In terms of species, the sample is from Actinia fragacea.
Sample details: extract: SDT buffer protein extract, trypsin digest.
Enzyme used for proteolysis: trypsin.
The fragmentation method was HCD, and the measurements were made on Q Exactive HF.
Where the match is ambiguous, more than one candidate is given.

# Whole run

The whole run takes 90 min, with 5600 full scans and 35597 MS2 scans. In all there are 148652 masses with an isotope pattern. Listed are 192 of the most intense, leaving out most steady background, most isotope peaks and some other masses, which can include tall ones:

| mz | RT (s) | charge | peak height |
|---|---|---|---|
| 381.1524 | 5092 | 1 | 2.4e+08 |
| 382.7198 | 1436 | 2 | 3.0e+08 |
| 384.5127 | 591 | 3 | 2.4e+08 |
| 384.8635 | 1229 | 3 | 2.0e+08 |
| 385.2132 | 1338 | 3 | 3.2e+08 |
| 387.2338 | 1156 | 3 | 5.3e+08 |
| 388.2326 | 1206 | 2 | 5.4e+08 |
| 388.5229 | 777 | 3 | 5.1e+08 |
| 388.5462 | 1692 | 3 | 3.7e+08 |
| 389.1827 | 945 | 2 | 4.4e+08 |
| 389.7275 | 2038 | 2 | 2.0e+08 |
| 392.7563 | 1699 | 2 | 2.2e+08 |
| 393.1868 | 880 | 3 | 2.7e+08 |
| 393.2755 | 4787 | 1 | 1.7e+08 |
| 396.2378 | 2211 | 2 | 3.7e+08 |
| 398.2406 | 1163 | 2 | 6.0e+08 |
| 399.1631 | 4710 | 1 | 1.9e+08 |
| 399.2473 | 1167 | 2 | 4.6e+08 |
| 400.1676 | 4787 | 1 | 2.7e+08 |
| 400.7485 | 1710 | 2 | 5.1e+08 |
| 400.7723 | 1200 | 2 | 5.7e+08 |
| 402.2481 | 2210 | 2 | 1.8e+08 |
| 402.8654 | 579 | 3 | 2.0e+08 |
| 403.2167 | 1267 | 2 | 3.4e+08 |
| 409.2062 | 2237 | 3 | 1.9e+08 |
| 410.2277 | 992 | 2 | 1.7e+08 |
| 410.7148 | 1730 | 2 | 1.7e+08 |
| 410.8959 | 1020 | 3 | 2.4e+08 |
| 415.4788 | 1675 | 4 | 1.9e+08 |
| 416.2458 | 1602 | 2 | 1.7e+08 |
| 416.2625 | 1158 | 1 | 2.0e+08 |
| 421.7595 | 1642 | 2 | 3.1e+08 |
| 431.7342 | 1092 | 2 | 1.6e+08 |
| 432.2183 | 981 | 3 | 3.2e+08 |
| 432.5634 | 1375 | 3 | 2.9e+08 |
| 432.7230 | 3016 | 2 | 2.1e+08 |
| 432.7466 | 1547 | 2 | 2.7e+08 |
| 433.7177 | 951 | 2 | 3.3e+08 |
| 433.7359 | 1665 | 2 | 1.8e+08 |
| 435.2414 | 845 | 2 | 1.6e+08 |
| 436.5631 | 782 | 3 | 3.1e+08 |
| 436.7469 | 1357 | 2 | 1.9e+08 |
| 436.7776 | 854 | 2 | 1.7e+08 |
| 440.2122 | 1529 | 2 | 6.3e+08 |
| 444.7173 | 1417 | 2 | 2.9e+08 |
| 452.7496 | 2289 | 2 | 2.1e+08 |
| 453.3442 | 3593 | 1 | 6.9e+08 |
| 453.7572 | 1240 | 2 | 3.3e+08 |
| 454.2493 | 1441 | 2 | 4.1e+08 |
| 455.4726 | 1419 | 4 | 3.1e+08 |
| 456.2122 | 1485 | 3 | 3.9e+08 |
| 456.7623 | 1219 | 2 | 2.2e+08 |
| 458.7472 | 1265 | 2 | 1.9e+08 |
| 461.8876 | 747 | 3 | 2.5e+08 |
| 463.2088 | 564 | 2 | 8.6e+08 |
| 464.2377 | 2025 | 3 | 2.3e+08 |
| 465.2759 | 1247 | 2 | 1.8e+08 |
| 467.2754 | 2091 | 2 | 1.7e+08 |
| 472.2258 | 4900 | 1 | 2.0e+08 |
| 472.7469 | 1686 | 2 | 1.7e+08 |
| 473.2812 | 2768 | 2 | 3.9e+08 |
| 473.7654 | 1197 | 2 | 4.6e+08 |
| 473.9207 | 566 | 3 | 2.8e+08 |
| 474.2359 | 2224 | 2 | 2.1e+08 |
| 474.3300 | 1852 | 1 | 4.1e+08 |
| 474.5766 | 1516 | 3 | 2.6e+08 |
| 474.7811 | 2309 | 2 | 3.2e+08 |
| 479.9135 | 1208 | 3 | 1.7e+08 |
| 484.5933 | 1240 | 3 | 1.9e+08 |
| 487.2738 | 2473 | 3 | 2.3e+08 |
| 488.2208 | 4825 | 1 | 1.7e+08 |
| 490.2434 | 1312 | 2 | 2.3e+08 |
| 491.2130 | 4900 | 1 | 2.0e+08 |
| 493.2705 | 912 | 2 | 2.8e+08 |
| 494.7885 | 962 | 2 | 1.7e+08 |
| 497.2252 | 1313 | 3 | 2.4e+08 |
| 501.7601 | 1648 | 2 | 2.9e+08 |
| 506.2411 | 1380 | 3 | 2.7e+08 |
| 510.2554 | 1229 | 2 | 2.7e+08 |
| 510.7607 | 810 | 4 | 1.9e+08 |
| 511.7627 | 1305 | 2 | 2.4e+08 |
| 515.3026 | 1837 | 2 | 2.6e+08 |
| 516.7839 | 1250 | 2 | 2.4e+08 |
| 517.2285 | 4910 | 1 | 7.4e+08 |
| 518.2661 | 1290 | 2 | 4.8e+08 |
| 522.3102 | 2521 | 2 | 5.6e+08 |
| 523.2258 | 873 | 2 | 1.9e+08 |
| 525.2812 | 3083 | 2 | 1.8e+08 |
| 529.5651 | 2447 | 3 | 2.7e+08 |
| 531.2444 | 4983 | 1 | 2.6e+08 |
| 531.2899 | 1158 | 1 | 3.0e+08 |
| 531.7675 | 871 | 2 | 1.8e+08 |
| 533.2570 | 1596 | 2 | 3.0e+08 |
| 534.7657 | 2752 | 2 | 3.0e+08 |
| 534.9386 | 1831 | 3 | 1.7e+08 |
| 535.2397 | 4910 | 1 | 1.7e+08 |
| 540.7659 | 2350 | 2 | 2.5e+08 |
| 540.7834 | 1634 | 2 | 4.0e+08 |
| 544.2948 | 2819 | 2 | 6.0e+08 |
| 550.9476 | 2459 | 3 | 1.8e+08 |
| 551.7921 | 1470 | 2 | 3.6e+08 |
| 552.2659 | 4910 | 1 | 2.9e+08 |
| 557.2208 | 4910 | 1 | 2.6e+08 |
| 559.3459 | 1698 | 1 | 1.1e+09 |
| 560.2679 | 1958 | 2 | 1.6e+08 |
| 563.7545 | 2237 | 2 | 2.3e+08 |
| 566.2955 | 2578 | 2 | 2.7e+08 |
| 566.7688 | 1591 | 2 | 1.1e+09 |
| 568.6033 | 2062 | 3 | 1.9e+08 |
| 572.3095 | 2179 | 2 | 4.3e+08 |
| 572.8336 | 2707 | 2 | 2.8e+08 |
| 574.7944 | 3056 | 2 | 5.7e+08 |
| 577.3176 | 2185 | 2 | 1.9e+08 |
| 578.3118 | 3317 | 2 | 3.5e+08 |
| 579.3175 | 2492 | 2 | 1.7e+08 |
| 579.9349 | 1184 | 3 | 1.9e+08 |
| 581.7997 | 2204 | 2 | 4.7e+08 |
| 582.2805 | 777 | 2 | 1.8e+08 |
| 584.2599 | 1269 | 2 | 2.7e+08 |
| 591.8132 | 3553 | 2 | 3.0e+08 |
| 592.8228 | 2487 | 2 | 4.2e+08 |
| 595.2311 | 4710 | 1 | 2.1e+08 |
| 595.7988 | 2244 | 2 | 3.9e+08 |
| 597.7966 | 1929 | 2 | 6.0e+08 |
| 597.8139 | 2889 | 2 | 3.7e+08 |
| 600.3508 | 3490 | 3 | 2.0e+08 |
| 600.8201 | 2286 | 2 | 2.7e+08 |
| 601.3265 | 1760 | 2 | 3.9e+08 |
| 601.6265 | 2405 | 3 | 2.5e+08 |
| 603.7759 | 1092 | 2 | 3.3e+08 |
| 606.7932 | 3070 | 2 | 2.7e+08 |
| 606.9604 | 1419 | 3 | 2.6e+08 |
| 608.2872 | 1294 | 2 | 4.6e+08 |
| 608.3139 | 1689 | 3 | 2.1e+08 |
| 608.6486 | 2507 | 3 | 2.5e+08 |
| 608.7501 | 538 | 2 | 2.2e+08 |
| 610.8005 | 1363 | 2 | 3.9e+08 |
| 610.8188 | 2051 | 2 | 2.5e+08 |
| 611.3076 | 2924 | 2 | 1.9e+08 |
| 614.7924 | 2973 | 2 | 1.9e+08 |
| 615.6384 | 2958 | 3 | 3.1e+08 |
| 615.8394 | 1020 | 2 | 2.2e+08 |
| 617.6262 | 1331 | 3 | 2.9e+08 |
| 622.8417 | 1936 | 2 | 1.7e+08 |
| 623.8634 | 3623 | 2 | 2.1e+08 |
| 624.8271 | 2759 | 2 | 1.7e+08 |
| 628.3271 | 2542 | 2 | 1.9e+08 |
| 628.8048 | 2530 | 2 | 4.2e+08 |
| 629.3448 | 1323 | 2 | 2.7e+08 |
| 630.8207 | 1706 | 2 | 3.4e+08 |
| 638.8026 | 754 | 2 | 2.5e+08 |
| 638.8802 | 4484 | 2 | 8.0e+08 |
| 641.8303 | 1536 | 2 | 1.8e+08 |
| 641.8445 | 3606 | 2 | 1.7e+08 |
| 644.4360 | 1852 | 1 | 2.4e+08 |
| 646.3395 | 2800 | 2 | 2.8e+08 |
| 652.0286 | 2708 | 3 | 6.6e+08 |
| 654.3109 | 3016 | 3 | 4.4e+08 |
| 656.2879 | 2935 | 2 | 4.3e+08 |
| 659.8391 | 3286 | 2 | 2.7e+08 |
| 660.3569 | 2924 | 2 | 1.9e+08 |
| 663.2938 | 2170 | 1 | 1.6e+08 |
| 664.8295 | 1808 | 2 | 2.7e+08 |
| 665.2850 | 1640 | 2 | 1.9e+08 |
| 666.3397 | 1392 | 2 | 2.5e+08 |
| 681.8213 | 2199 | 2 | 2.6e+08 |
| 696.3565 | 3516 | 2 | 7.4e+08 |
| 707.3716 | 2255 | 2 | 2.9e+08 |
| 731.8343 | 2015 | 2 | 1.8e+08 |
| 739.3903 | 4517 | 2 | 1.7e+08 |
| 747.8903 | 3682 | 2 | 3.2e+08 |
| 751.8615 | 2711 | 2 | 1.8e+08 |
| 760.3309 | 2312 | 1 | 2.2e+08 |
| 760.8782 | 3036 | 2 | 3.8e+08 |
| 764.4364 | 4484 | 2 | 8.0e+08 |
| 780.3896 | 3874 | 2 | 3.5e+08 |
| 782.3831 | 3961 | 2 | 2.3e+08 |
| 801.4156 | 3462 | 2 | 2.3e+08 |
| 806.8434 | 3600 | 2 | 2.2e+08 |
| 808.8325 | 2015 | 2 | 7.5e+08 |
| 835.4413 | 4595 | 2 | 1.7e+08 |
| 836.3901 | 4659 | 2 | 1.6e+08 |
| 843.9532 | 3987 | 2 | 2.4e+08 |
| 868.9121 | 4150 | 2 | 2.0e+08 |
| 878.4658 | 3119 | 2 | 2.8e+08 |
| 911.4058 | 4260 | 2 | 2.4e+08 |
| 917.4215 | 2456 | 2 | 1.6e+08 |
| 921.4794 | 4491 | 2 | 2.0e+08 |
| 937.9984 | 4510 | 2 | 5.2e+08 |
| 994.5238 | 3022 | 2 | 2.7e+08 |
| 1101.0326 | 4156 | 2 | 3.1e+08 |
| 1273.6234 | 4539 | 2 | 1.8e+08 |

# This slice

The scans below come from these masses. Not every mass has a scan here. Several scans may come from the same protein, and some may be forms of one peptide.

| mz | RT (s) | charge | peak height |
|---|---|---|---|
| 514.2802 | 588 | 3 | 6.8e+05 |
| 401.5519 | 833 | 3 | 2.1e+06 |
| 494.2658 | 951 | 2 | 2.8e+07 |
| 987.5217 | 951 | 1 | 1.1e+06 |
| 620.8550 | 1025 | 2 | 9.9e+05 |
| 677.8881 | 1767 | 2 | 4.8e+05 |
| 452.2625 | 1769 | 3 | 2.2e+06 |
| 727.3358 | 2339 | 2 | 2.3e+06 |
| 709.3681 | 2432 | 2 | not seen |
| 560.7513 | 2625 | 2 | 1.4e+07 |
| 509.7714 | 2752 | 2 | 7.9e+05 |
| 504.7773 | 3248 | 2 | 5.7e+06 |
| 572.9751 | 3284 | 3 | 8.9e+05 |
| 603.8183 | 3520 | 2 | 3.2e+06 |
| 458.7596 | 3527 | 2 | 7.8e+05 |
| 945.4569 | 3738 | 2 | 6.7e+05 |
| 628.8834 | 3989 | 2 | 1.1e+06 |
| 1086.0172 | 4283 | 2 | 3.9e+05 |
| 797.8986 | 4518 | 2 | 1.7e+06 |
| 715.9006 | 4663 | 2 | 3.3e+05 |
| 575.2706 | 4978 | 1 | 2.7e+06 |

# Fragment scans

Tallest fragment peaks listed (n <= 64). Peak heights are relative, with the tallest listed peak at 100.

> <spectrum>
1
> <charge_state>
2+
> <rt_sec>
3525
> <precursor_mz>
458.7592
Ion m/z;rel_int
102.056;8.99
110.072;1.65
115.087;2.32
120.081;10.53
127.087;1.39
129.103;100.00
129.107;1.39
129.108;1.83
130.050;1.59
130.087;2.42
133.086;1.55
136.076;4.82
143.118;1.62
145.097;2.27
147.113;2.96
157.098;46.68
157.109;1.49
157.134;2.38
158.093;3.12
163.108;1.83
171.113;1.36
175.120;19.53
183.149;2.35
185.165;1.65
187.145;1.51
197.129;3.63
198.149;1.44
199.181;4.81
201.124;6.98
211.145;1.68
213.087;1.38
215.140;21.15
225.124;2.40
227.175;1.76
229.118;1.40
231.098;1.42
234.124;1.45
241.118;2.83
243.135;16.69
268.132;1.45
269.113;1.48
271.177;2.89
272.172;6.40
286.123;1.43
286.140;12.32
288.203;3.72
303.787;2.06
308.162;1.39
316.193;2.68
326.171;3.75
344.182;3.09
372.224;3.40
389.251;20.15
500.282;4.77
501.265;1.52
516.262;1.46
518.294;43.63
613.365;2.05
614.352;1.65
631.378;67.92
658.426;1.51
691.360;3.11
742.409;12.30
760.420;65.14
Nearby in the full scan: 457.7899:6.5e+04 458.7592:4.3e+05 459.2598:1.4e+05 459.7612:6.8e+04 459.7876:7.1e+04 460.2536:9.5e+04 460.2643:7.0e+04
Candidate: IGDLETLR 98%
Protein: Striated muscle preferentially expressed protein kinase-like (LOC116299105, A0A6P8I4W5, Actinia tenebrosa)
What each peak is: 102.056 (imm E) | 143.118 (a2) | 157.109 (y1-H2O) | 158.093 (y1-NH3) | 171.113 (b2) | 175.120 (y1) | 268.132 (b3-H2O) | 271.177 (y2-NH3) | 286.140 (b3) | 288.203 (y2) | 316.193 (y5²⁺) | 326.171 (internal-LET-H2O) | 344.182 (internal-LET) | 372.224 (y3-NH3) | 389.251 (y3) | 500.282 (y4-H2O) | 501.265 (y4-NH3) | 518.294 (y4) | 613.365 (y5-H2O) | 614.352 (y5-NH3) | 631.378 (y5)

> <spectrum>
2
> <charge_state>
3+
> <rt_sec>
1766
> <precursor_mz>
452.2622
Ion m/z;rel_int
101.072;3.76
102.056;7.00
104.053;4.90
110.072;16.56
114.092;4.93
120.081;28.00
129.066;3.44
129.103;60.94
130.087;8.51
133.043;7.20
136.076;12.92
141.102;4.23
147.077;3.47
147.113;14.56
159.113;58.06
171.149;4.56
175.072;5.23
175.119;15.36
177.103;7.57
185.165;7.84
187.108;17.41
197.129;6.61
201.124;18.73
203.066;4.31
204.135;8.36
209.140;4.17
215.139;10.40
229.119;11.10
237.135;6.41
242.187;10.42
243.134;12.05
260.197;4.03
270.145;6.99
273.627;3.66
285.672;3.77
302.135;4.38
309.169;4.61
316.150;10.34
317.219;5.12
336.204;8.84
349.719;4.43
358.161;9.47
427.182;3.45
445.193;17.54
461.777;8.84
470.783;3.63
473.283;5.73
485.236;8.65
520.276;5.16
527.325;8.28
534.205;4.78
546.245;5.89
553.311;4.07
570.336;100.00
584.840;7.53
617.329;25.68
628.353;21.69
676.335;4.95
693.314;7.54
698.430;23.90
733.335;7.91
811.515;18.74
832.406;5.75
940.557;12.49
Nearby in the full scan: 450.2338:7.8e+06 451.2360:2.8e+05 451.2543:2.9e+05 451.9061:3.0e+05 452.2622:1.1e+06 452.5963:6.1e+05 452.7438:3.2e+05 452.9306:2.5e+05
Candidate: VSDIELKPGQIR 99%
Protein: 2-oxoglutarate-dependent dioxygenase gloC-like (LOC116307872, A0A6P8JBI7, Actinia tenebrosa)
What each peak is: 101.072 (imm Q) | 102.056 (imm E) | 159.113 (a2) | 175.072 (internal-SD-CO) | 175.119 (y1) | 187.108 (b2) | 201.124 (internal-DI-CO) | 203.066 (internal-SD) | 215.139 (internal-IE-CO) | 229.119 (internal-DI) | 242.187 (internal-LK) | 243.134 (internal-IE) | 285.672 (y5²⁺) | 302.135 (b3) | 316.150 (internal-SDI) | 349.719 (y6²⁺) | 358.161 (internal-DIE) | 445.193 (internal-SDIE) | 461.777 (y8-H2O²⁺) | 470.783 (y8²⁺) | 473.283 (y4) | 527.325 (y9²⁺) | 553.311 (y5-NH3) | 570.336 (y5) | 584.840 (y10²⁺) | 628.353 (y11²⁺) | 698.430 (y6) | 811.515 (y7) | 940.557 (y8)

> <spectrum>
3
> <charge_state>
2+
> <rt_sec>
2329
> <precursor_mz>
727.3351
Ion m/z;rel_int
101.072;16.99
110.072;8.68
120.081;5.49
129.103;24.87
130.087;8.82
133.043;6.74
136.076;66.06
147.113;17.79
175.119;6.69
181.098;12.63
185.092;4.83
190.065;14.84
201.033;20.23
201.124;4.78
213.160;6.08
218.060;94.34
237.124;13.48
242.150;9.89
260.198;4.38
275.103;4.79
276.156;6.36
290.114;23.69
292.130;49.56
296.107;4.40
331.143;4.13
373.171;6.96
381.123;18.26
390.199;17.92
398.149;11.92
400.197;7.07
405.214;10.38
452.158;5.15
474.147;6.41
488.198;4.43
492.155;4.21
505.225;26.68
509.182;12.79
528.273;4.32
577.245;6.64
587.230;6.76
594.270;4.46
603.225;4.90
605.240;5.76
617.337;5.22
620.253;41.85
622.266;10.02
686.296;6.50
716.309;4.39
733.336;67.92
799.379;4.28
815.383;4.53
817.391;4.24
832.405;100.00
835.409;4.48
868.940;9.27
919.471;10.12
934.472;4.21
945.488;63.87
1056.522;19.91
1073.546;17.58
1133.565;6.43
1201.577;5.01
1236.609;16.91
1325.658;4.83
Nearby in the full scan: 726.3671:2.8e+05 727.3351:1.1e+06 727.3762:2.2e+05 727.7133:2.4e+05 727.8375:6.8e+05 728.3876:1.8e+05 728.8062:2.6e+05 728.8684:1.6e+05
Candidate: no reliable match

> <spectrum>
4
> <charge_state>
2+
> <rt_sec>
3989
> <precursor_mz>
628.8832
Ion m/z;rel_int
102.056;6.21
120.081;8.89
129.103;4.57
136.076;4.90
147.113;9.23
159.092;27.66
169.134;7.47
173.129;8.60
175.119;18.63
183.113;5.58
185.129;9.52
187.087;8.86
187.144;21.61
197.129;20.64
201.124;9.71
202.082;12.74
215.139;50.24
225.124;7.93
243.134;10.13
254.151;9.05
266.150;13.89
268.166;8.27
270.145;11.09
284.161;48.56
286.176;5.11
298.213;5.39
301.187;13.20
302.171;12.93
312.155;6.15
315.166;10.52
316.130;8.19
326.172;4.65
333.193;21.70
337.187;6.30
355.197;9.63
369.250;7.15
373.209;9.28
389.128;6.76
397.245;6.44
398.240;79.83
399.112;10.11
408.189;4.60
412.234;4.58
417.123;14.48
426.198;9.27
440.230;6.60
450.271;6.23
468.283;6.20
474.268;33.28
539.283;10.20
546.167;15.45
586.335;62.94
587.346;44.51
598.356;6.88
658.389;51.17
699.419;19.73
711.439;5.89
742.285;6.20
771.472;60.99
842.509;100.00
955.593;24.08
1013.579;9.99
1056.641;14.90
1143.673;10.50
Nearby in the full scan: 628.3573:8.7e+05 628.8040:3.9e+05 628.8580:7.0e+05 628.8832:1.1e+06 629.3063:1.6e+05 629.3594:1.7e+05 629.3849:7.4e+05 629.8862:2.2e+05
Candidate: LSTIALALGLER 99%
Protein: Serine/threonine-protein phosphatase 2A 65 kDa regulatory subunit A alpha isoform-like (LOC116298252, A0A6P8IC47, Actinia tenebrosa)
What each peak is: 102.056 (imm E) | 173.129 (a2) | 175.119 (y1) | 183.113 (b2-H2O) | 185.129 (internal-IA) | 187.144 (internal-TI-CO) | 197.129 (internal-TI-H2O) | 201.124 (b2) | 215.139 (internal-TI) | 225.124 (internal-LE-H2O) | 243.134 (internal-LE) | 268.166 (internal-TIA-H2O) | 284.161 (b3-H2O) | 286.176 (internal-TIA) | 298.213 (internal-IAL) | 302.171 (b3) | 369.250 (internal-IALA) | 373.209 (internal-STIA) | 397.245 (b4-H2O) | 468.283 (b5-H2O) | 474.268 (y4) | 587.346 (y5) | 658.389 (y6) | 771.472 (y7) | 842.509 (y8) | 955.593 (y9) | 1056.641 (y10) | 1143.673 (y11)

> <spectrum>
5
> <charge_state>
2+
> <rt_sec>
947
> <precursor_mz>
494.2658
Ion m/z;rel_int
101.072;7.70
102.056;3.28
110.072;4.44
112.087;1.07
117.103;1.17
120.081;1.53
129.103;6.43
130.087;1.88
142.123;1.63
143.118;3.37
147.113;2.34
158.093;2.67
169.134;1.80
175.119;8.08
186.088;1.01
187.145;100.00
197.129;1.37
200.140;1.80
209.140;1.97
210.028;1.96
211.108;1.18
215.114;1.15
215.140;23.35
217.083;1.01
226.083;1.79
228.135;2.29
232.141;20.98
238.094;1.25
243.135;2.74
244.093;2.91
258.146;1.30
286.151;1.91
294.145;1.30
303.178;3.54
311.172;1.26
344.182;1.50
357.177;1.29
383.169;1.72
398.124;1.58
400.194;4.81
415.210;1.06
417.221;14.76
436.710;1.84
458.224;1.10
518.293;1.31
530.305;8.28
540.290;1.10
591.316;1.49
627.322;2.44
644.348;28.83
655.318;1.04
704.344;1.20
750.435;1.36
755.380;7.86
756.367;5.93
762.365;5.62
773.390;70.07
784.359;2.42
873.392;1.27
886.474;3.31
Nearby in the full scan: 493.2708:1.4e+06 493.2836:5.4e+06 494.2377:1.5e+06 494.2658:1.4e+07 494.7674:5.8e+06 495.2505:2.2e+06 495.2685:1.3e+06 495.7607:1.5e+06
Candidate: TLENINQR 99%
Protein: Tetraspanin (LOC116293847, A0A6P8HND0, Actinia tenebrosa)
What each peak is: 101.072 (imm Q) | 102.056 (imm E) | 112.087 (imm R-NH3) | 158.093 (y1-NH3) | 175.119 (y1) | 187.145 (a2) | 197.129 (b2-H2O) | 200.140 (internal-NI-CO) | 215.140 (b2) | 226.083 (internal-EN-H2O) | 228.135 (internal-NI) | 243.135 (internal-LE) | 244.093 (internal-EN) | 286.151 (y2-NH3) | 303.178 (y2) | 344.182 (b3) | 357.177 (internal-LEN) | 400.194 (y3-NH3) | 417.221 (y3) | 458.224 (b4) | 530.305 (y4) | 627.322 (y5-NH3) | 644.348 (y5) | 755.380 (y6-H2O) | 756.367 (y6-NH3) | 773.390 (y6) | 886.474 (y7)

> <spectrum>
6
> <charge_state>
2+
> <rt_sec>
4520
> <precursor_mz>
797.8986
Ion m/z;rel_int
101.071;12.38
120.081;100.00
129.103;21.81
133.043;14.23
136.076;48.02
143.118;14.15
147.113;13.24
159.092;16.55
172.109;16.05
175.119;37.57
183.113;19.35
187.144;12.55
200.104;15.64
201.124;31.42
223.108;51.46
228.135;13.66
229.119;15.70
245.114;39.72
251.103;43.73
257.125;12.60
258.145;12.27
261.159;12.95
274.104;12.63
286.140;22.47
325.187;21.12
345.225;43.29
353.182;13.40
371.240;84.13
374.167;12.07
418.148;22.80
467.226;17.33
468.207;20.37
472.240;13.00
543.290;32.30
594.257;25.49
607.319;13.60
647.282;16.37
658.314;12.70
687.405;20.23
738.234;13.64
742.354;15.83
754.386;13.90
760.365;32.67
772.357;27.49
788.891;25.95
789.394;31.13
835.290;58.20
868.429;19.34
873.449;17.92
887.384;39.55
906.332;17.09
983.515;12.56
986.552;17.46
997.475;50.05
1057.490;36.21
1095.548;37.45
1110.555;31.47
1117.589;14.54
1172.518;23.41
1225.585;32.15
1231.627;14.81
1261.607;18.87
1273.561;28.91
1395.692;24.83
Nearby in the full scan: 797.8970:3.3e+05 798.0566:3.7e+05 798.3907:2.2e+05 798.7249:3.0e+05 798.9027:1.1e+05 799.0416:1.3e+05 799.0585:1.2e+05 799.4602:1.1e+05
Candidate: QAGLDIENFFDGIR 99%
Protein: Uncharacterized protein LOC116300887 (LOC116300887, A0A6P8IGA9, Actinia tenebrosa)
What each peak is: 101.071 (a1) | 120.081 (imm F) | 172.109 (a2) | 175.119 (y1) | 200.104 (b2) | 257.125 (b3) | 286.140 (internal-GLD) | 345.225 (y3) | 353.182 (b4-NH3) | 467.226 (b5-H2O) | 468.207 (b5-NH3) | 607.319 (y5) | 754.386 (y6) | 788.891 (precursor-H2O²⁺) | 789.394 (precursor-H2O²⁺ isotope) | 868.429 (y7) | 997.475 (y8) | 1110.555 (y9) | 1225.585 (y10) | 1395.692 (y12)

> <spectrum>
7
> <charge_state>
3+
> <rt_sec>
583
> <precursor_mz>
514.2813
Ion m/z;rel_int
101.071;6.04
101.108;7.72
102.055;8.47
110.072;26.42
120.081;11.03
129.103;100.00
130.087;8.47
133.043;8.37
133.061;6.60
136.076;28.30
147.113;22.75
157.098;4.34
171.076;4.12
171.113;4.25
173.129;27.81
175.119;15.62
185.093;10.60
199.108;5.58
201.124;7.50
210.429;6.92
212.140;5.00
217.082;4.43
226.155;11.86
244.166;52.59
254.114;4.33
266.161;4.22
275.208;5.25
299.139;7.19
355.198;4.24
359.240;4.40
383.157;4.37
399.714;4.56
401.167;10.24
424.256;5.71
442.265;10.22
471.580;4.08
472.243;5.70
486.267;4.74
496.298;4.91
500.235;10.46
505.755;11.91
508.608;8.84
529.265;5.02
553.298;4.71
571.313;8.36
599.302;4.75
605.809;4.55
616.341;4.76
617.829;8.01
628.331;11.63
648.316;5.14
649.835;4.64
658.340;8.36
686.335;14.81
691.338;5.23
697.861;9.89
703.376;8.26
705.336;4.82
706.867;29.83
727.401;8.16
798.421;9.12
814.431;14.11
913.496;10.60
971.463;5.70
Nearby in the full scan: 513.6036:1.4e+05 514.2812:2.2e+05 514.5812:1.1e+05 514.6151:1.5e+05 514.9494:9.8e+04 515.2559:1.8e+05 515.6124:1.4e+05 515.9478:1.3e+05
Candidate: KPSSEVVKDEPTPK 99%
Protein: Pre-mRNA-splicing regulator WTAP-like (LOC116295831, A0A6P8HW96, Actinia tenebrosa)
What each peak is: 101.108 (a1) | 102.055 (imm E) | 129.103 (y1-H2O) | 130.087 (y1-NH3) | 147.113 (y1) | 157.098 (b3²⁺) | 226.155 (b2) | 244.166 (y2) | 355.198 (b7-H2O²⁺) | 401.167 (internal-PSSE) | 424.256 (y4-H2O) | 442.265 (y4) | 471.580 (y13³⁺) | 472.243 (internal-VKDE) | 500.235 (internal-PSSEV) | 508.608 (precursor-NH3³⁺) | 529.265 (b5) | 553.298 (y5-H2O) | 571.313 (y5) | 599.302 (internal-PSSEVV) | 628.331 (b6) | 649.835 (y12-NH3²⁺) | 658.340 (y12²⁺) | 686.335 (y6) | 697.861 (b13²⁺) | 706.867 (y13²⁺) | 727.401 (b7) | 814.431 (y7) | 913.496 (y8)

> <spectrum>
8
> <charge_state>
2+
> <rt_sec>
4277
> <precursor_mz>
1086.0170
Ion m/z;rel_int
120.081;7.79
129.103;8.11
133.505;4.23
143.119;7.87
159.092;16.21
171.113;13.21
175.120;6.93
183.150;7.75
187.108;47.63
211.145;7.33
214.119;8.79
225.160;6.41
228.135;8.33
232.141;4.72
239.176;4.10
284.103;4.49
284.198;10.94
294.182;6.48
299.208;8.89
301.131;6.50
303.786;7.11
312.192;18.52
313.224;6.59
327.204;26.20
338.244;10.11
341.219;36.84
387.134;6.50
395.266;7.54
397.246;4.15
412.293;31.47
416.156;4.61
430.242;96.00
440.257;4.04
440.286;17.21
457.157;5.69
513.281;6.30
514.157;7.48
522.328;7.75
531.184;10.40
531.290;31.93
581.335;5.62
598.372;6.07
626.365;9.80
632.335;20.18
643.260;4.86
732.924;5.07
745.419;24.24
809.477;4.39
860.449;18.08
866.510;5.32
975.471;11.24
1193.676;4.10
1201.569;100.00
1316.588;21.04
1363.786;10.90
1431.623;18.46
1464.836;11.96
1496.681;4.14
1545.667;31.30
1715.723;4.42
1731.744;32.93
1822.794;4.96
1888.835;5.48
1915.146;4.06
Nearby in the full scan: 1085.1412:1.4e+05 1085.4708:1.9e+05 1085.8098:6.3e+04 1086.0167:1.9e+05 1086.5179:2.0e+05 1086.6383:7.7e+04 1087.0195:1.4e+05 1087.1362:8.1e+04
Candidate: GLLGVWNDDPEDDLTTPTGR 99%
Protein: a variant or close relative of Mucin-like protein (LOC116303581, A0A6P8IQ32, Actinia tenebrosa)
What each peak is: 143.119 (a2) | 159.092 (imm W) | 171.113 (b2) | 175.120 (y1) | 232.141 (y2) | 284.198 (b3) | 301.131 (internal-WN) | 313.224 (a4) | 341.219 (b4) | 412.293 (a5) | 416.156 (internal-WND) | 430.242 (y4) | 440.286 (b5) | 457.157 (internal-DDPE) | 513.281 (y5-H2O) | 531.184 (internal-WNDD) | 531.290 (y5) | 598.372 (a6) | 626.365 (b6) | 632.335 (y6) | 745.419 (y7) | 860.449 (y8) | 975.471 (y9) | 1201.569 (y11) | 1316.588 (y12) | 1431.623 (y13) | 1545.667 (y14) | 1731.744 (y15)

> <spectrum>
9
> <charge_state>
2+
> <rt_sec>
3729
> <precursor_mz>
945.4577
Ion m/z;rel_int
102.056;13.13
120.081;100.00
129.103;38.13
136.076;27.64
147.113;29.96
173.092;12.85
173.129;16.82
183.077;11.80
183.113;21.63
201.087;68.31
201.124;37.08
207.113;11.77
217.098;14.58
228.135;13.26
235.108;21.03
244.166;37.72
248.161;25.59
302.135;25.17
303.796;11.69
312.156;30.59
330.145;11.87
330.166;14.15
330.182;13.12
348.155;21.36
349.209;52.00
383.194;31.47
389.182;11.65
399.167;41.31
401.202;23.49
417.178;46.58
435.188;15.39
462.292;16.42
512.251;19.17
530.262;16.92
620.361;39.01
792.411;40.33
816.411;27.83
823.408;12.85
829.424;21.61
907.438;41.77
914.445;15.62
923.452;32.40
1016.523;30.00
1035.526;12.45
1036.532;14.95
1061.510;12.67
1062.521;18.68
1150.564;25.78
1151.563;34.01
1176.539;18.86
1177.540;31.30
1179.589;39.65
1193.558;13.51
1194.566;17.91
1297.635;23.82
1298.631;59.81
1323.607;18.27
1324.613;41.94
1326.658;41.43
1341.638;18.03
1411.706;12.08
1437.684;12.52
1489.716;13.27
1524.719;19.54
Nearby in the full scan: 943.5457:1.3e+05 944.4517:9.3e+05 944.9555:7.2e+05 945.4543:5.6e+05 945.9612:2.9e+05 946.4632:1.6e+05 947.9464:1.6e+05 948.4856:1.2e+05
Candidate: VTEAYFYSISENELPK 90%
Protein: Protein disulfide-isomerase TMX3-like (LOC116297846, A0A6P8I095, Actinia tenebrosa)
What each peak is: 102.056 (imm E) | 120.081 (imm F) | 129.103 (y1-H2O) | 136.076 (imm Y) | 147.113 (y1) | 173.129 (a2) | 183.113 (b2-H2O) | 201.124 (b2) | 244.166 (y2) | 302.135 (internal-TEA) | 312.156 (b3-H2O) | 330.166 (b3) | 383.194 (b4-H2O) | 401.202 (b4) | 816.411 (y7) | 1016.523 (y9) | 1179.589 (y10) | 1326.658 (y11) | 1489.716 (y12)

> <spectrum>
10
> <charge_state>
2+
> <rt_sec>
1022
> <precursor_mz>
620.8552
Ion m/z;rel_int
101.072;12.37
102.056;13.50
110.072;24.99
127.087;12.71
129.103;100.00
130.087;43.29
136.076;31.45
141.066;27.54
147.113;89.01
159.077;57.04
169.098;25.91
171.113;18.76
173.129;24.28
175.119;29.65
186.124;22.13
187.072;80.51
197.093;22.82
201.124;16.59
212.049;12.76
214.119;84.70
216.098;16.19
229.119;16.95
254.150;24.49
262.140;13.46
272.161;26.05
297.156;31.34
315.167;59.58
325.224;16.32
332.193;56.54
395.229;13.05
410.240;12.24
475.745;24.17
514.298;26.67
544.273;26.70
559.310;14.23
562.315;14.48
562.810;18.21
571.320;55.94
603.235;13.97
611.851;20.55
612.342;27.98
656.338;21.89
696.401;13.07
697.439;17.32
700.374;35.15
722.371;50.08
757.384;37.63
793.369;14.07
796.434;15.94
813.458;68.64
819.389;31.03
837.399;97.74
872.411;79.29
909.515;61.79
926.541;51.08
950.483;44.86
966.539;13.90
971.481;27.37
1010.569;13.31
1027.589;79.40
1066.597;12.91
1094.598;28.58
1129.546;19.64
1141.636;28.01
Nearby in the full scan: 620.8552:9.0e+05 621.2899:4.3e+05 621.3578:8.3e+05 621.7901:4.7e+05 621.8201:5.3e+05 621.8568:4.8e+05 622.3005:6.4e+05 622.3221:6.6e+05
Candidate: VNTLIRPDGQK 99%
Protein: 60S ribosomal protein L23a-like (LOC116287309, A0A6P8H086, Actinia tenebrosa)
What each peak is: 101.072 (imm Q) | 129.103 (y1-H2O) | 130.087 (y1-NH3) | 147.113 (y1) | 186.124 (a2) | 197.093 (b2-NH3) | 214.119 (b2) | 216.098 (internal-NT) | 297.156 (b3-H2O) | 315.167 (b3) | 332.193 (y3) | 410.240 (b4-H2O) | 514.298 (y9²⁺) | 544.273 (y5) | 562.315 (y10-H2O²⁺) | 562.810 (y10-NH3²⁺) | 571.320 (y10²⁺) | 611.851 (precursor-H2O²⁺) | 612.342 (precursor-NH3²⁺) | 697.439 (b6) | 700.374 (y6) | 796.434 (y7-NH3) | 813.458 (y7) | 909.515 (b8) | 926.541 (y8) | 966.539 (b9) | 1010.569 (y9-NH3) | 1027.589 (y9) | 1066.597 (a10) | 1094.598 (b10) | 1141.636 (y10)

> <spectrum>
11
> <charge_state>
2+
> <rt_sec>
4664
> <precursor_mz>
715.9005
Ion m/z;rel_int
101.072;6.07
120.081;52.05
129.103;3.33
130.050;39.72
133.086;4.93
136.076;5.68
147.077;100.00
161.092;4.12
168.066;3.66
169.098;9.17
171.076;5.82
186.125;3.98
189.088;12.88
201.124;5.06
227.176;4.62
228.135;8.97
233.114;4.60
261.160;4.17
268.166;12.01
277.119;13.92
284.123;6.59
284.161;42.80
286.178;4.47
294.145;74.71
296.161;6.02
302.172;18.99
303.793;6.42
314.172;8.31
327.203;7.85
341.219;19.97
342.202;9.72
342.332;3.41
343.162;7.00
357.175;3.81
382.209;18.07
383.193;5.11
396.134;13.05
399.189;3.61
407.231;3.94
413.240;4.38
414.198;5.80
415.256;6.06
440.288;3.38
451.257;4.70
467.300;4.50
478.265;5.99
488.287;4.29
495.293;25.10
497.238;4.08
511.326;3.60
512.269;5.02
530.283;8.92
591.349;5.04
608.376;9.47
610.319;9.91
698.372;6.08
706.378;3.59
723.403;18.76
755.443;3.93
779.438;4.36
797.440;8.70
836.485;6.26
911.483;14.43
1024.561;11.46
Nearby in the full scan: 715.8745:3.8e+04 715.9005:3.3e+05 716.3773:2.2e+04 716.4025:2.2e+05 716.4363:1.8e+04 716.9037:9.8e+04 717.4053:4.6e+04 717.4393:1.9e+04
Candidate: STLLDPAVNLLFQ 99%
Protein: Pre-mRNA-splicing regulator WTAP-like (LOC116295831, A0A6P8HW96, Actinia tenebrosa)
What each peak is: 101.072 (imm Q) | 120.081 (imm F) | 130.050 (y1-NH3) | 147.077 (y1) | 161.092 (a2) | 169.098 (internal-PA) | 171.076 (b2-H2O) | 189.088 (b2) | 227.176 (internal-LL) | 228.135 (internal-NL) | 261.160 (internal-LF) | 268.166 (internal-PAV) | 277.119 (y2-NH3) | 284.123 (internal-DPA) | 284.161 (b3-H2O) | 294.145 (y2) | 302.172 (b3) | 327.203 (internal-VNL) | 341.219 (internal-NLL) | 342.202 (internal-LLD) | 382.209 (internal-PAVN) | 383.193 (internal-DPAV) | 407.231 (y3) | 415.256 (b4) | 440.288 (internal-VNLL) | 488.287 (internal-NLLF) | 495.293 (internal-PAVNL) | 512.269 (b5-H2O) | 530.283 (b5) | 608.376 (internal-PAVNLL) | 698.372 (b7) | 779.438 (b8-H2O) | 797.440 (b8) | 911.483 (b9) | 1024.561 (b10)

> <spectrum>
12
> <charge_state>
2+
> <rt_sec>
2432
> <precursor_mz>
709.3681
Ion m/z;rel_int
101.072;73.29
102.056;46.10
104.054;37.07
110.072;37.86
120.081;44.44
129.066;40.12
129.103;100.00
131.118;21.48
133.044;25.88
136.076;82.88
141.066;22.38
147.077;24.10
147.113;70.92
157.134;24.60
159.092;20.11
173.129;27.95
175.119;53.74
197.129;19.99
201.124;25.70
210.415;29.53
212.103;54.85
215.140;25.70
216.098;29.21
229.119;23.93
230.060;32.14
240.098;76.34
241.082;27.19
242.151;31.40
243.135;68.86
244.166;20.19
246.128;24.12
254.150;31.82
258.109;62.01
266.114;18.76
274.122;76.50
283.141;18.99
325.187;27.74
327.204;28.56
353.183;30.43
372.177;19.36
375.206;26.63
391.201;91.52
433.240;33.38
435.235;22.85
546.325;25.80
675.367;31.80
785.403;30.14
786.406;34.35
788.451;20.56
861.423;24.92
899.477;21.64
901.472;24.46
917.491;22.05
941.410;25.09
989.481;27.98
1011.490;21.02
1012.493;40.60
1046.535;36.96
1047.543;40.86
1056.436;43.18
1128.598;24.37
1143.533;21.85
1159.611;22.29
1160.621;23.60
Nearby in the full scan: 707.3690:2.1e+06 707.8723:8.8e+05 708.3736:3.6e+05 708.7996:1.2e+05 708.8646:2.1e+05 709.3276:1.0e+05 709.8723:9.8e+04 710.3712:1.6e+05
Candidate: EQIEELELSQAK selected as M+1 99%
Protein: Protein Hook homolog 3 (LOC116307080, A0A6P8J0T6, Actinia tenebrosa)
What each peak is: 101.072 (imm Q) | 102.056 (a1) | 129.103 (y1-H2O) | 147.113 (y1) | 201.124 (y2-NH3) | 240.098 (b2-H2O) | 241.082 (b2-NH3) | 258.109 (b2) | 353.183 (b3-H2O) | 372.177 (internal-IEE) | 433.240 (y4) | 546.325 (y5) | 675.367 (y6) | 788.451 (y7) | 899.477 (y8-H2O) | 917.491 (y8) | 1046.535 (y9) | 1047.543 (y9 isotope) | 1159.611 (y10) | 1160.621 (y10 isotope)

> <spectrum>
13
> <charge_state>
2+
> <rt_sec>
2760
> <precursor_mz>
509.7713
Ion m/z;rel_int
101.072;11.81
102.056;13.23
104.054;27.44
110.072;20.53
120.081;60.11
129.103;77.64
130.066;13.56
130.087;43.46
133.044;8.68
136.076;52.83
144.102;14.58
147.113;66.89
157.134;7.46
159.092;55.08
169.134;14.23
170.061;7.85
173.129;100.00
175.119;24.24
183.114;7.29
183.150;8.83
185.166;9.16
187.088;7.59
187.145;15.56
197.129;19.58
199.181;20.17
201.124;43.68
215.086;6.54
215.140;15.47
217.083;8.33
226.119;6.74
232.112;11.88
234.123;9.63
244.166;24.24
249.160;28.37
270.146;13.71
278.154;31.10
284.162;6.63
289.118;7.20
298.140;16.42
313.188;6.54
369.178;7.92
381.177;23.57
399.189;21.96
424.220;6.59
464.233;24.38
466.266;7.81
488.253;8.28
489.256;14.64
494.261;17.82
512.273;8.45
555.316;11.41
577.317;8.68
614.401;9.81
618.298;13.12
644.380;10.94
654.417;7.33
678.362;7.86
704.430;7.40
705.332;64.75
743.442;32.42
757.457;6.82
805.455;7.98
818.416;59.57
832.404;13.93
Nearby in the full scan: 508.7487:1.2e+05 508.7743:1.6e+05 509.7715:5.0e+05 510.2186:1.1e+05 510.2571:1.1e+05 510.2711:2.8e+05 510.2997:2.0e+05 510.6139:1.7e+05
Candidate: unassigned

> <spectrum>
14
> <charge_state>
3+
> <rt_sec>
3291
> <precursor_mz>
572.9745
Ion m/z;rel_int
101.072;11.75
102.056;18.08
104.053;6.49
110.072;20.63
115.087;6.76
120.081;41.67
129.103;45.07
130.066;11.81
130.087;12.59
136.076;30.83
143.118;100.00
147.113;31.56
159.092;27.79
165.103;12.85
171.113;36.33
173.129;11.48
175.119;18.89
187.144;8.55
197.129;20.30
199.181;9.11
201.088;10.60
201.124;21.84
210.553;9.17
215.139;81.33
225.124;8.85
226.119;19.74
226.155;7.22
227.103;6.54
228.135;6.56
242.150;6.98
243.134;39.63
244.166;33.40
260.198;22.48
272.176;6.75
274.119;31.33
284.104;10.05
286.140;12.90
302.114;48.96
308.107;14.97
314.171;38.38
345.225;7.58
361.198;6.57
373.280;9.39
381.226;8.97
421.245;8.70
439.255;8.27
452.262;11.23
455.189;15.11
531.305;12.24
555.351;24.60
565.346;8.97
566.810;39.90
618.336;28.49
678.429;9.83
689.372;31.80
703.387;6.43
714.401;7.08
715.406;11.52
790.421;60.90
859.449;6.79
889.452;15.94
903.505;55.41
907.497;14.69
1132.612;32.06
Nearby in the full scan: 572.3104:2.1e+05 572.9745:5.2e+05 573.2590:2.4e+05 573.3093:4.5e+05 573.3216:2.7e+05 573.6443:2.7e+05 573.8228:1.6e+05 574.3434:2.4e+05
Candidate: AVDWLPQNDLLAHPK 99%
Protein: UDP-glucuronosyltransferase 1-2-like isoform X1 (LOC116295243, A0A6P8I1Z0, Actinia tenebrosa)
What each peak is: 101.072 (imm Q) | 110.072 (imm H) | 129.103 (y1-H2O) | 130.087 (y1-NH3) | 143.118 (a2) | 147.113 (y1) | 159.092 (imm W) | 171.113 (b2) | 226.155 (y2-H2O) | 244.166 (y2) | 286.140 (b3) | 381.226 (y3) | 452.262 (y4) | 455.189 (internal-PQND) | 565.346 (y5) | 566.810 (y10²⁺) | 678.429 (y6) | 907.497 (y8) | 1132.612 (y10)

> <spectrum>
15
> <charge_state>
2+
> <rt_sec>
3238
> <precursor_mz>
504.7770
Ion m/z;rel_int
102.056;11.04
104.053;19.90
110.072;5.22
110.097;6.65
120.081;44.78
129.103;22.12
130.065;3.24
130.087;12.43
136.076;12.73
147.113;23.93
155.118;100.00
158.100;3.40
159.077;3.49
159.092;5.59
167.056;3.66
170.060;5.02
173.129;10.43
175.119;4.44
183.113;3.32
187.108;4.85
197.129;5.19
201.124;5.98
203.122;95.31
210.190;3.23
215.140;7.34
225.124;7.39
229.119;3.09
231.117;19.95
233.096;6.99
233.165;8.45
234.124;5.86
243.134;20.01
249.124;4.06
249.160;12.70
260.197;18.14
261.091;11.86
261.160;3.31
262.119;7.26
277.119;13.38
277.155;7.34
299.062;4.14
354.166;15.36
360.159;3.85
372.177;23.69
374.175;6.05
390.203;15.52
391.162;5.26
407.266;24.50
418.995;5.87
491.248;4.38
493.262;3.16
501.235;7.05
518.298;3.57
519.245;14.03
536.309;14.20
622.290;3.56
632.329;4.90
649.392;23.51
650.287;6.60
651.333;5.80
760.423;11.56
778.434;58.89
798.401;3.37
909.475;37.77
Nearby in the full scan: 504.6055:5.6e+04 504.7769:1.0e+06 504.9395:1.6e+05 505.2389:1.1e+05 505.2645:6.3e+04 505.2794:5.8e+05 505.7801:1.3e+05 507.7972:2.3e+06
Candidate: VMELEFIK 99%
Protein: Serine/threonine-protein phosphatase 2A 65 kDa regulatory subunit A alpha isoform-like (LOC116298252, A0A6P8IC47, Actinia tenebrosa)
What each peak is: 102.056 (imm E) | 104.053 (imm M) | 120.081 (imm F) | 129.103 (y1-H2O) | 130.087 (y1-NH3) | 147.113 (y1) | 203.122 (a2) | 215.140 (internal-EL-CO) | 225.124 (internal-EL-H2O) | 231.117 (b2) | 233.096 (internal-ME-CO) | 233.165 (internal-FI-CO) | 243.134 (internal-EL) | 249.124 (internal-EF-CO) | 260.197 (y2) | 261.091 (internal-ME) | 261.160 (internal-FI) | 277.119 (internal-EF) | 354.166 (internal-ELE-H2O) | 360.159 (b3) | 372.177 (internal-ELE) | 374.175 (internal-MEL) | 390.203 (internal-LEF) | 407.266 (y3) | 518.298 (y4-H2O) | 519.245 (internal-ELEF) | 536.309 (y4) | 649.392 (y5) | 760.423 (y6-H2O) | 778.434 (y6) | 909.475 (y7)

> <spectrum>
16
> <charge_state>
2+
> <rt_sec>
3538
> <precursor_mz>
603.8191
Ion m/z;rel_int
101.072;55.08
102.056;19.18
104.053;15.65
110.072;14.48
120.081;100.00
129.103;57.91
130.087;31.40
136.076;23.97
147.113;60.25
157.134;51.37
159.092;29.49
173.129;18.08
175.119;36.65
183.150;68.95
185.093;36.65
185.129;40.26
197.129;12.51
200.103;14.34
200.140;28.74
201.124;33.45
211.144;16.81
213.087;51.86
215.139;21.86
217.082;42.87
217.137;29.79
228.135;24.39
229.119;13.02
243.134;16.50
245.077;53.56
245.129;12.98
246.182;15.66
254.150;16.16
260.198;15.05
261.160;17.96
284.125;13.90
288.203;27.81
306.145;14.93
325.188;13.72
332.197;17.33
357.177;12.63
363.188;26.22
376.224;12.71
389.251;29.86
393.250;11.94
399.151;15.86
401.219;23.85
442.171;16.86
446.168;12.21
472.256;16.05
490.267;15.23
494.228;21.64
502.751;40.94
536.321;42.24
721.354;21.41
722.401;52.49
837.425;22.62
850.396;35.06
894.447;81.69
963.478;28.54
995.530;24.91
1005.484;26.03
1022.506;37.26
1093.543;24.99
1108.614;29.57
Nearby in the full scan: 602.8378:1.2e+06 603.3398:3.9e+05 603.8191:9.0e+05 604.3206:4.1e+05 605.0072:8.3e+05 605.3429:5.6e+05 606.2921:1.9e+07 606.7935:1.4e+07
Candidate: LAQGDWFTLR 99%
Protein: Serine/threonine-protein phosphatase 2A 65 kDa regulatory subunit A alpha isoform-like (LOC116298252, A0A6P8IC47, Actinia tenebrosa)
What each peak is: 101.072 (imm Q) | 120.081 (imm F) | 157.134 (a2) | 159.092 (imm W) | 175.119 (y1) | 185.129 (b2) | 288.203 (y2) | 389.251 (y3) | 502.751 (y8-H2O²⁺) | 536.321 (y4) | 722.401 (y5) | 837.425 (y6) | 894.447 (y7) | 1005.484 (y8-NH3) | 1022.506 (y8) | 1093.543 (y9)

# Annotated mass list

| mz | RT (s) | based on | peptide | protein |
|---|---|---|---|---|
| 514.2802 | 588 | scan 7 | KPSSEVVKDEPTPK | Pre-mRNA-splicing regulator WTAP-like (A0A6P8HW96) |
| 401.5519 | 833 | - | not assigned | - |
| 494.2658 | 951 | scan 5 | TLENINQR | Tetraspanin (A0A6P8HND0) |
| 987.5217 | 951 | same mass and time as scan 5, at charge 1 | TLENINQR | Tetraspanin (A0A6P8HND0) |
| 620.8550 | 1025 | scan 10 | VNTLIRPDGQK | 60S ribosomal protein L23a-like (A0A6P8H086) |
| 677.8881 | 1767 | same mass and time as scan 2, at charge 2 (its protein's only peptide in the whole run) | VSDIELKPGQIR | 2-oxoglutarate-dependent dioxygenase gloC-like (A0A6P8JBI7) (rests on one peptide) |
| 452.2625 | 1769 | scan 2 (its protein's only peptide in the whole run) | VSDIELKPGQIR | 2-oxoglutarate-dependent dioxygenase gloC-like (A0A6P8JBI7) (rests on one peptide) |
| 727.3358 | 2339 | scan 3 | not assigned | - |
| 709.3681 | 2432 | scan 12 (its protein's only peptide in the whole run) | EQIEELELSQAK selected as M+1 | Protein Hook homolog 3 (A0A6P8J0T6) (rests on one peptide) |
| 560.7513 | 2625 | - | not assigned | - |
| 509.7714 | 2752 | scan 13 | not assigned | - |
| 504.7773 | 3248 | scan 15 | VMELEFIK | Serine/threonine-protein phosphatase 2A 65 kDa regulatory subunit A alpha isoform-like (A0A6P8IC47) |
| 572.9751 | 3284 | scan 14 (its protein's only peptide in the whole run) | AVDWLPQNDLLAHPK | UDP-glucuronosyltransferase 1-2-like isoform X1 (A0A6P8I1Z0) (rests on one peptide) |
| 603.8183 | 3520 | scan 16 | LAQGDWFTLR | Serine/threonine-protein phosphatase 2A 65 kDa regulatory subunit A alpha isoform-like (A0A6P8IC47) |
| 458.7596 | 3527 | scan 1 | IGDLETLR | Striated muscle preferentially expressed protein kinase-like (A0A6P8I4W5) |
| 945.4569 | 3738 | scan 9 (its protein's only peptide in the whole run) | VTEAYFYSISENELPK | Protein disulfide-isomerase TMX3-like (A0A6P8I095) (rests on one peptide) |
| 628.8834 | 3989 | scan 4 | LSTIALALGLER | Serine/threonine-protein phosphatase 2A 65 kDa regulatory subunit A alpha isoform-like (A0A6P8IC47) |
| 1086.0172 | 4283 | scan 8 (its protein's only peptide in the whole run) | GLLGVWNDDPEDDLTTPTGR | a variant or close relative of Mucin-like protein (A0A6P8IQ32) (rests on one peptide) |
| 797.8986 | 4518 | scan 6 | QAGLDIENFFDGIR | Uncharacterized protein LOC116300887 (A0A6P8IGA9) |
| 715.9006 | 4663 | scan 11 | STLLDPAVNLLFQ | Pre-mRNA-splicing regulator WTAP-like (A0A6P8HW96) |
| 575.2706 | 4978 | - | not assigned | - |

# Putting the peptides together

- Scans 4, 15 and 16: 3 peptides of Serine/threonine-protein phosphatase 2A 65 kDa regulatory subunit A alpha isoform-like (LOC116298252, A0A6P8IC47, Actinia tenebrosa). These scans cover residues 35-46, 135-144 and 195-202 of its 586 residues.
- Scans 7 and 11: 2 peptides of Pre-mRNA-splicing regulator WTAP-like (LOC116295831, A0A6P8HW96, Actinia tenebrosa). These scans cover residues 10-23 and 127-139 of its 421 residues.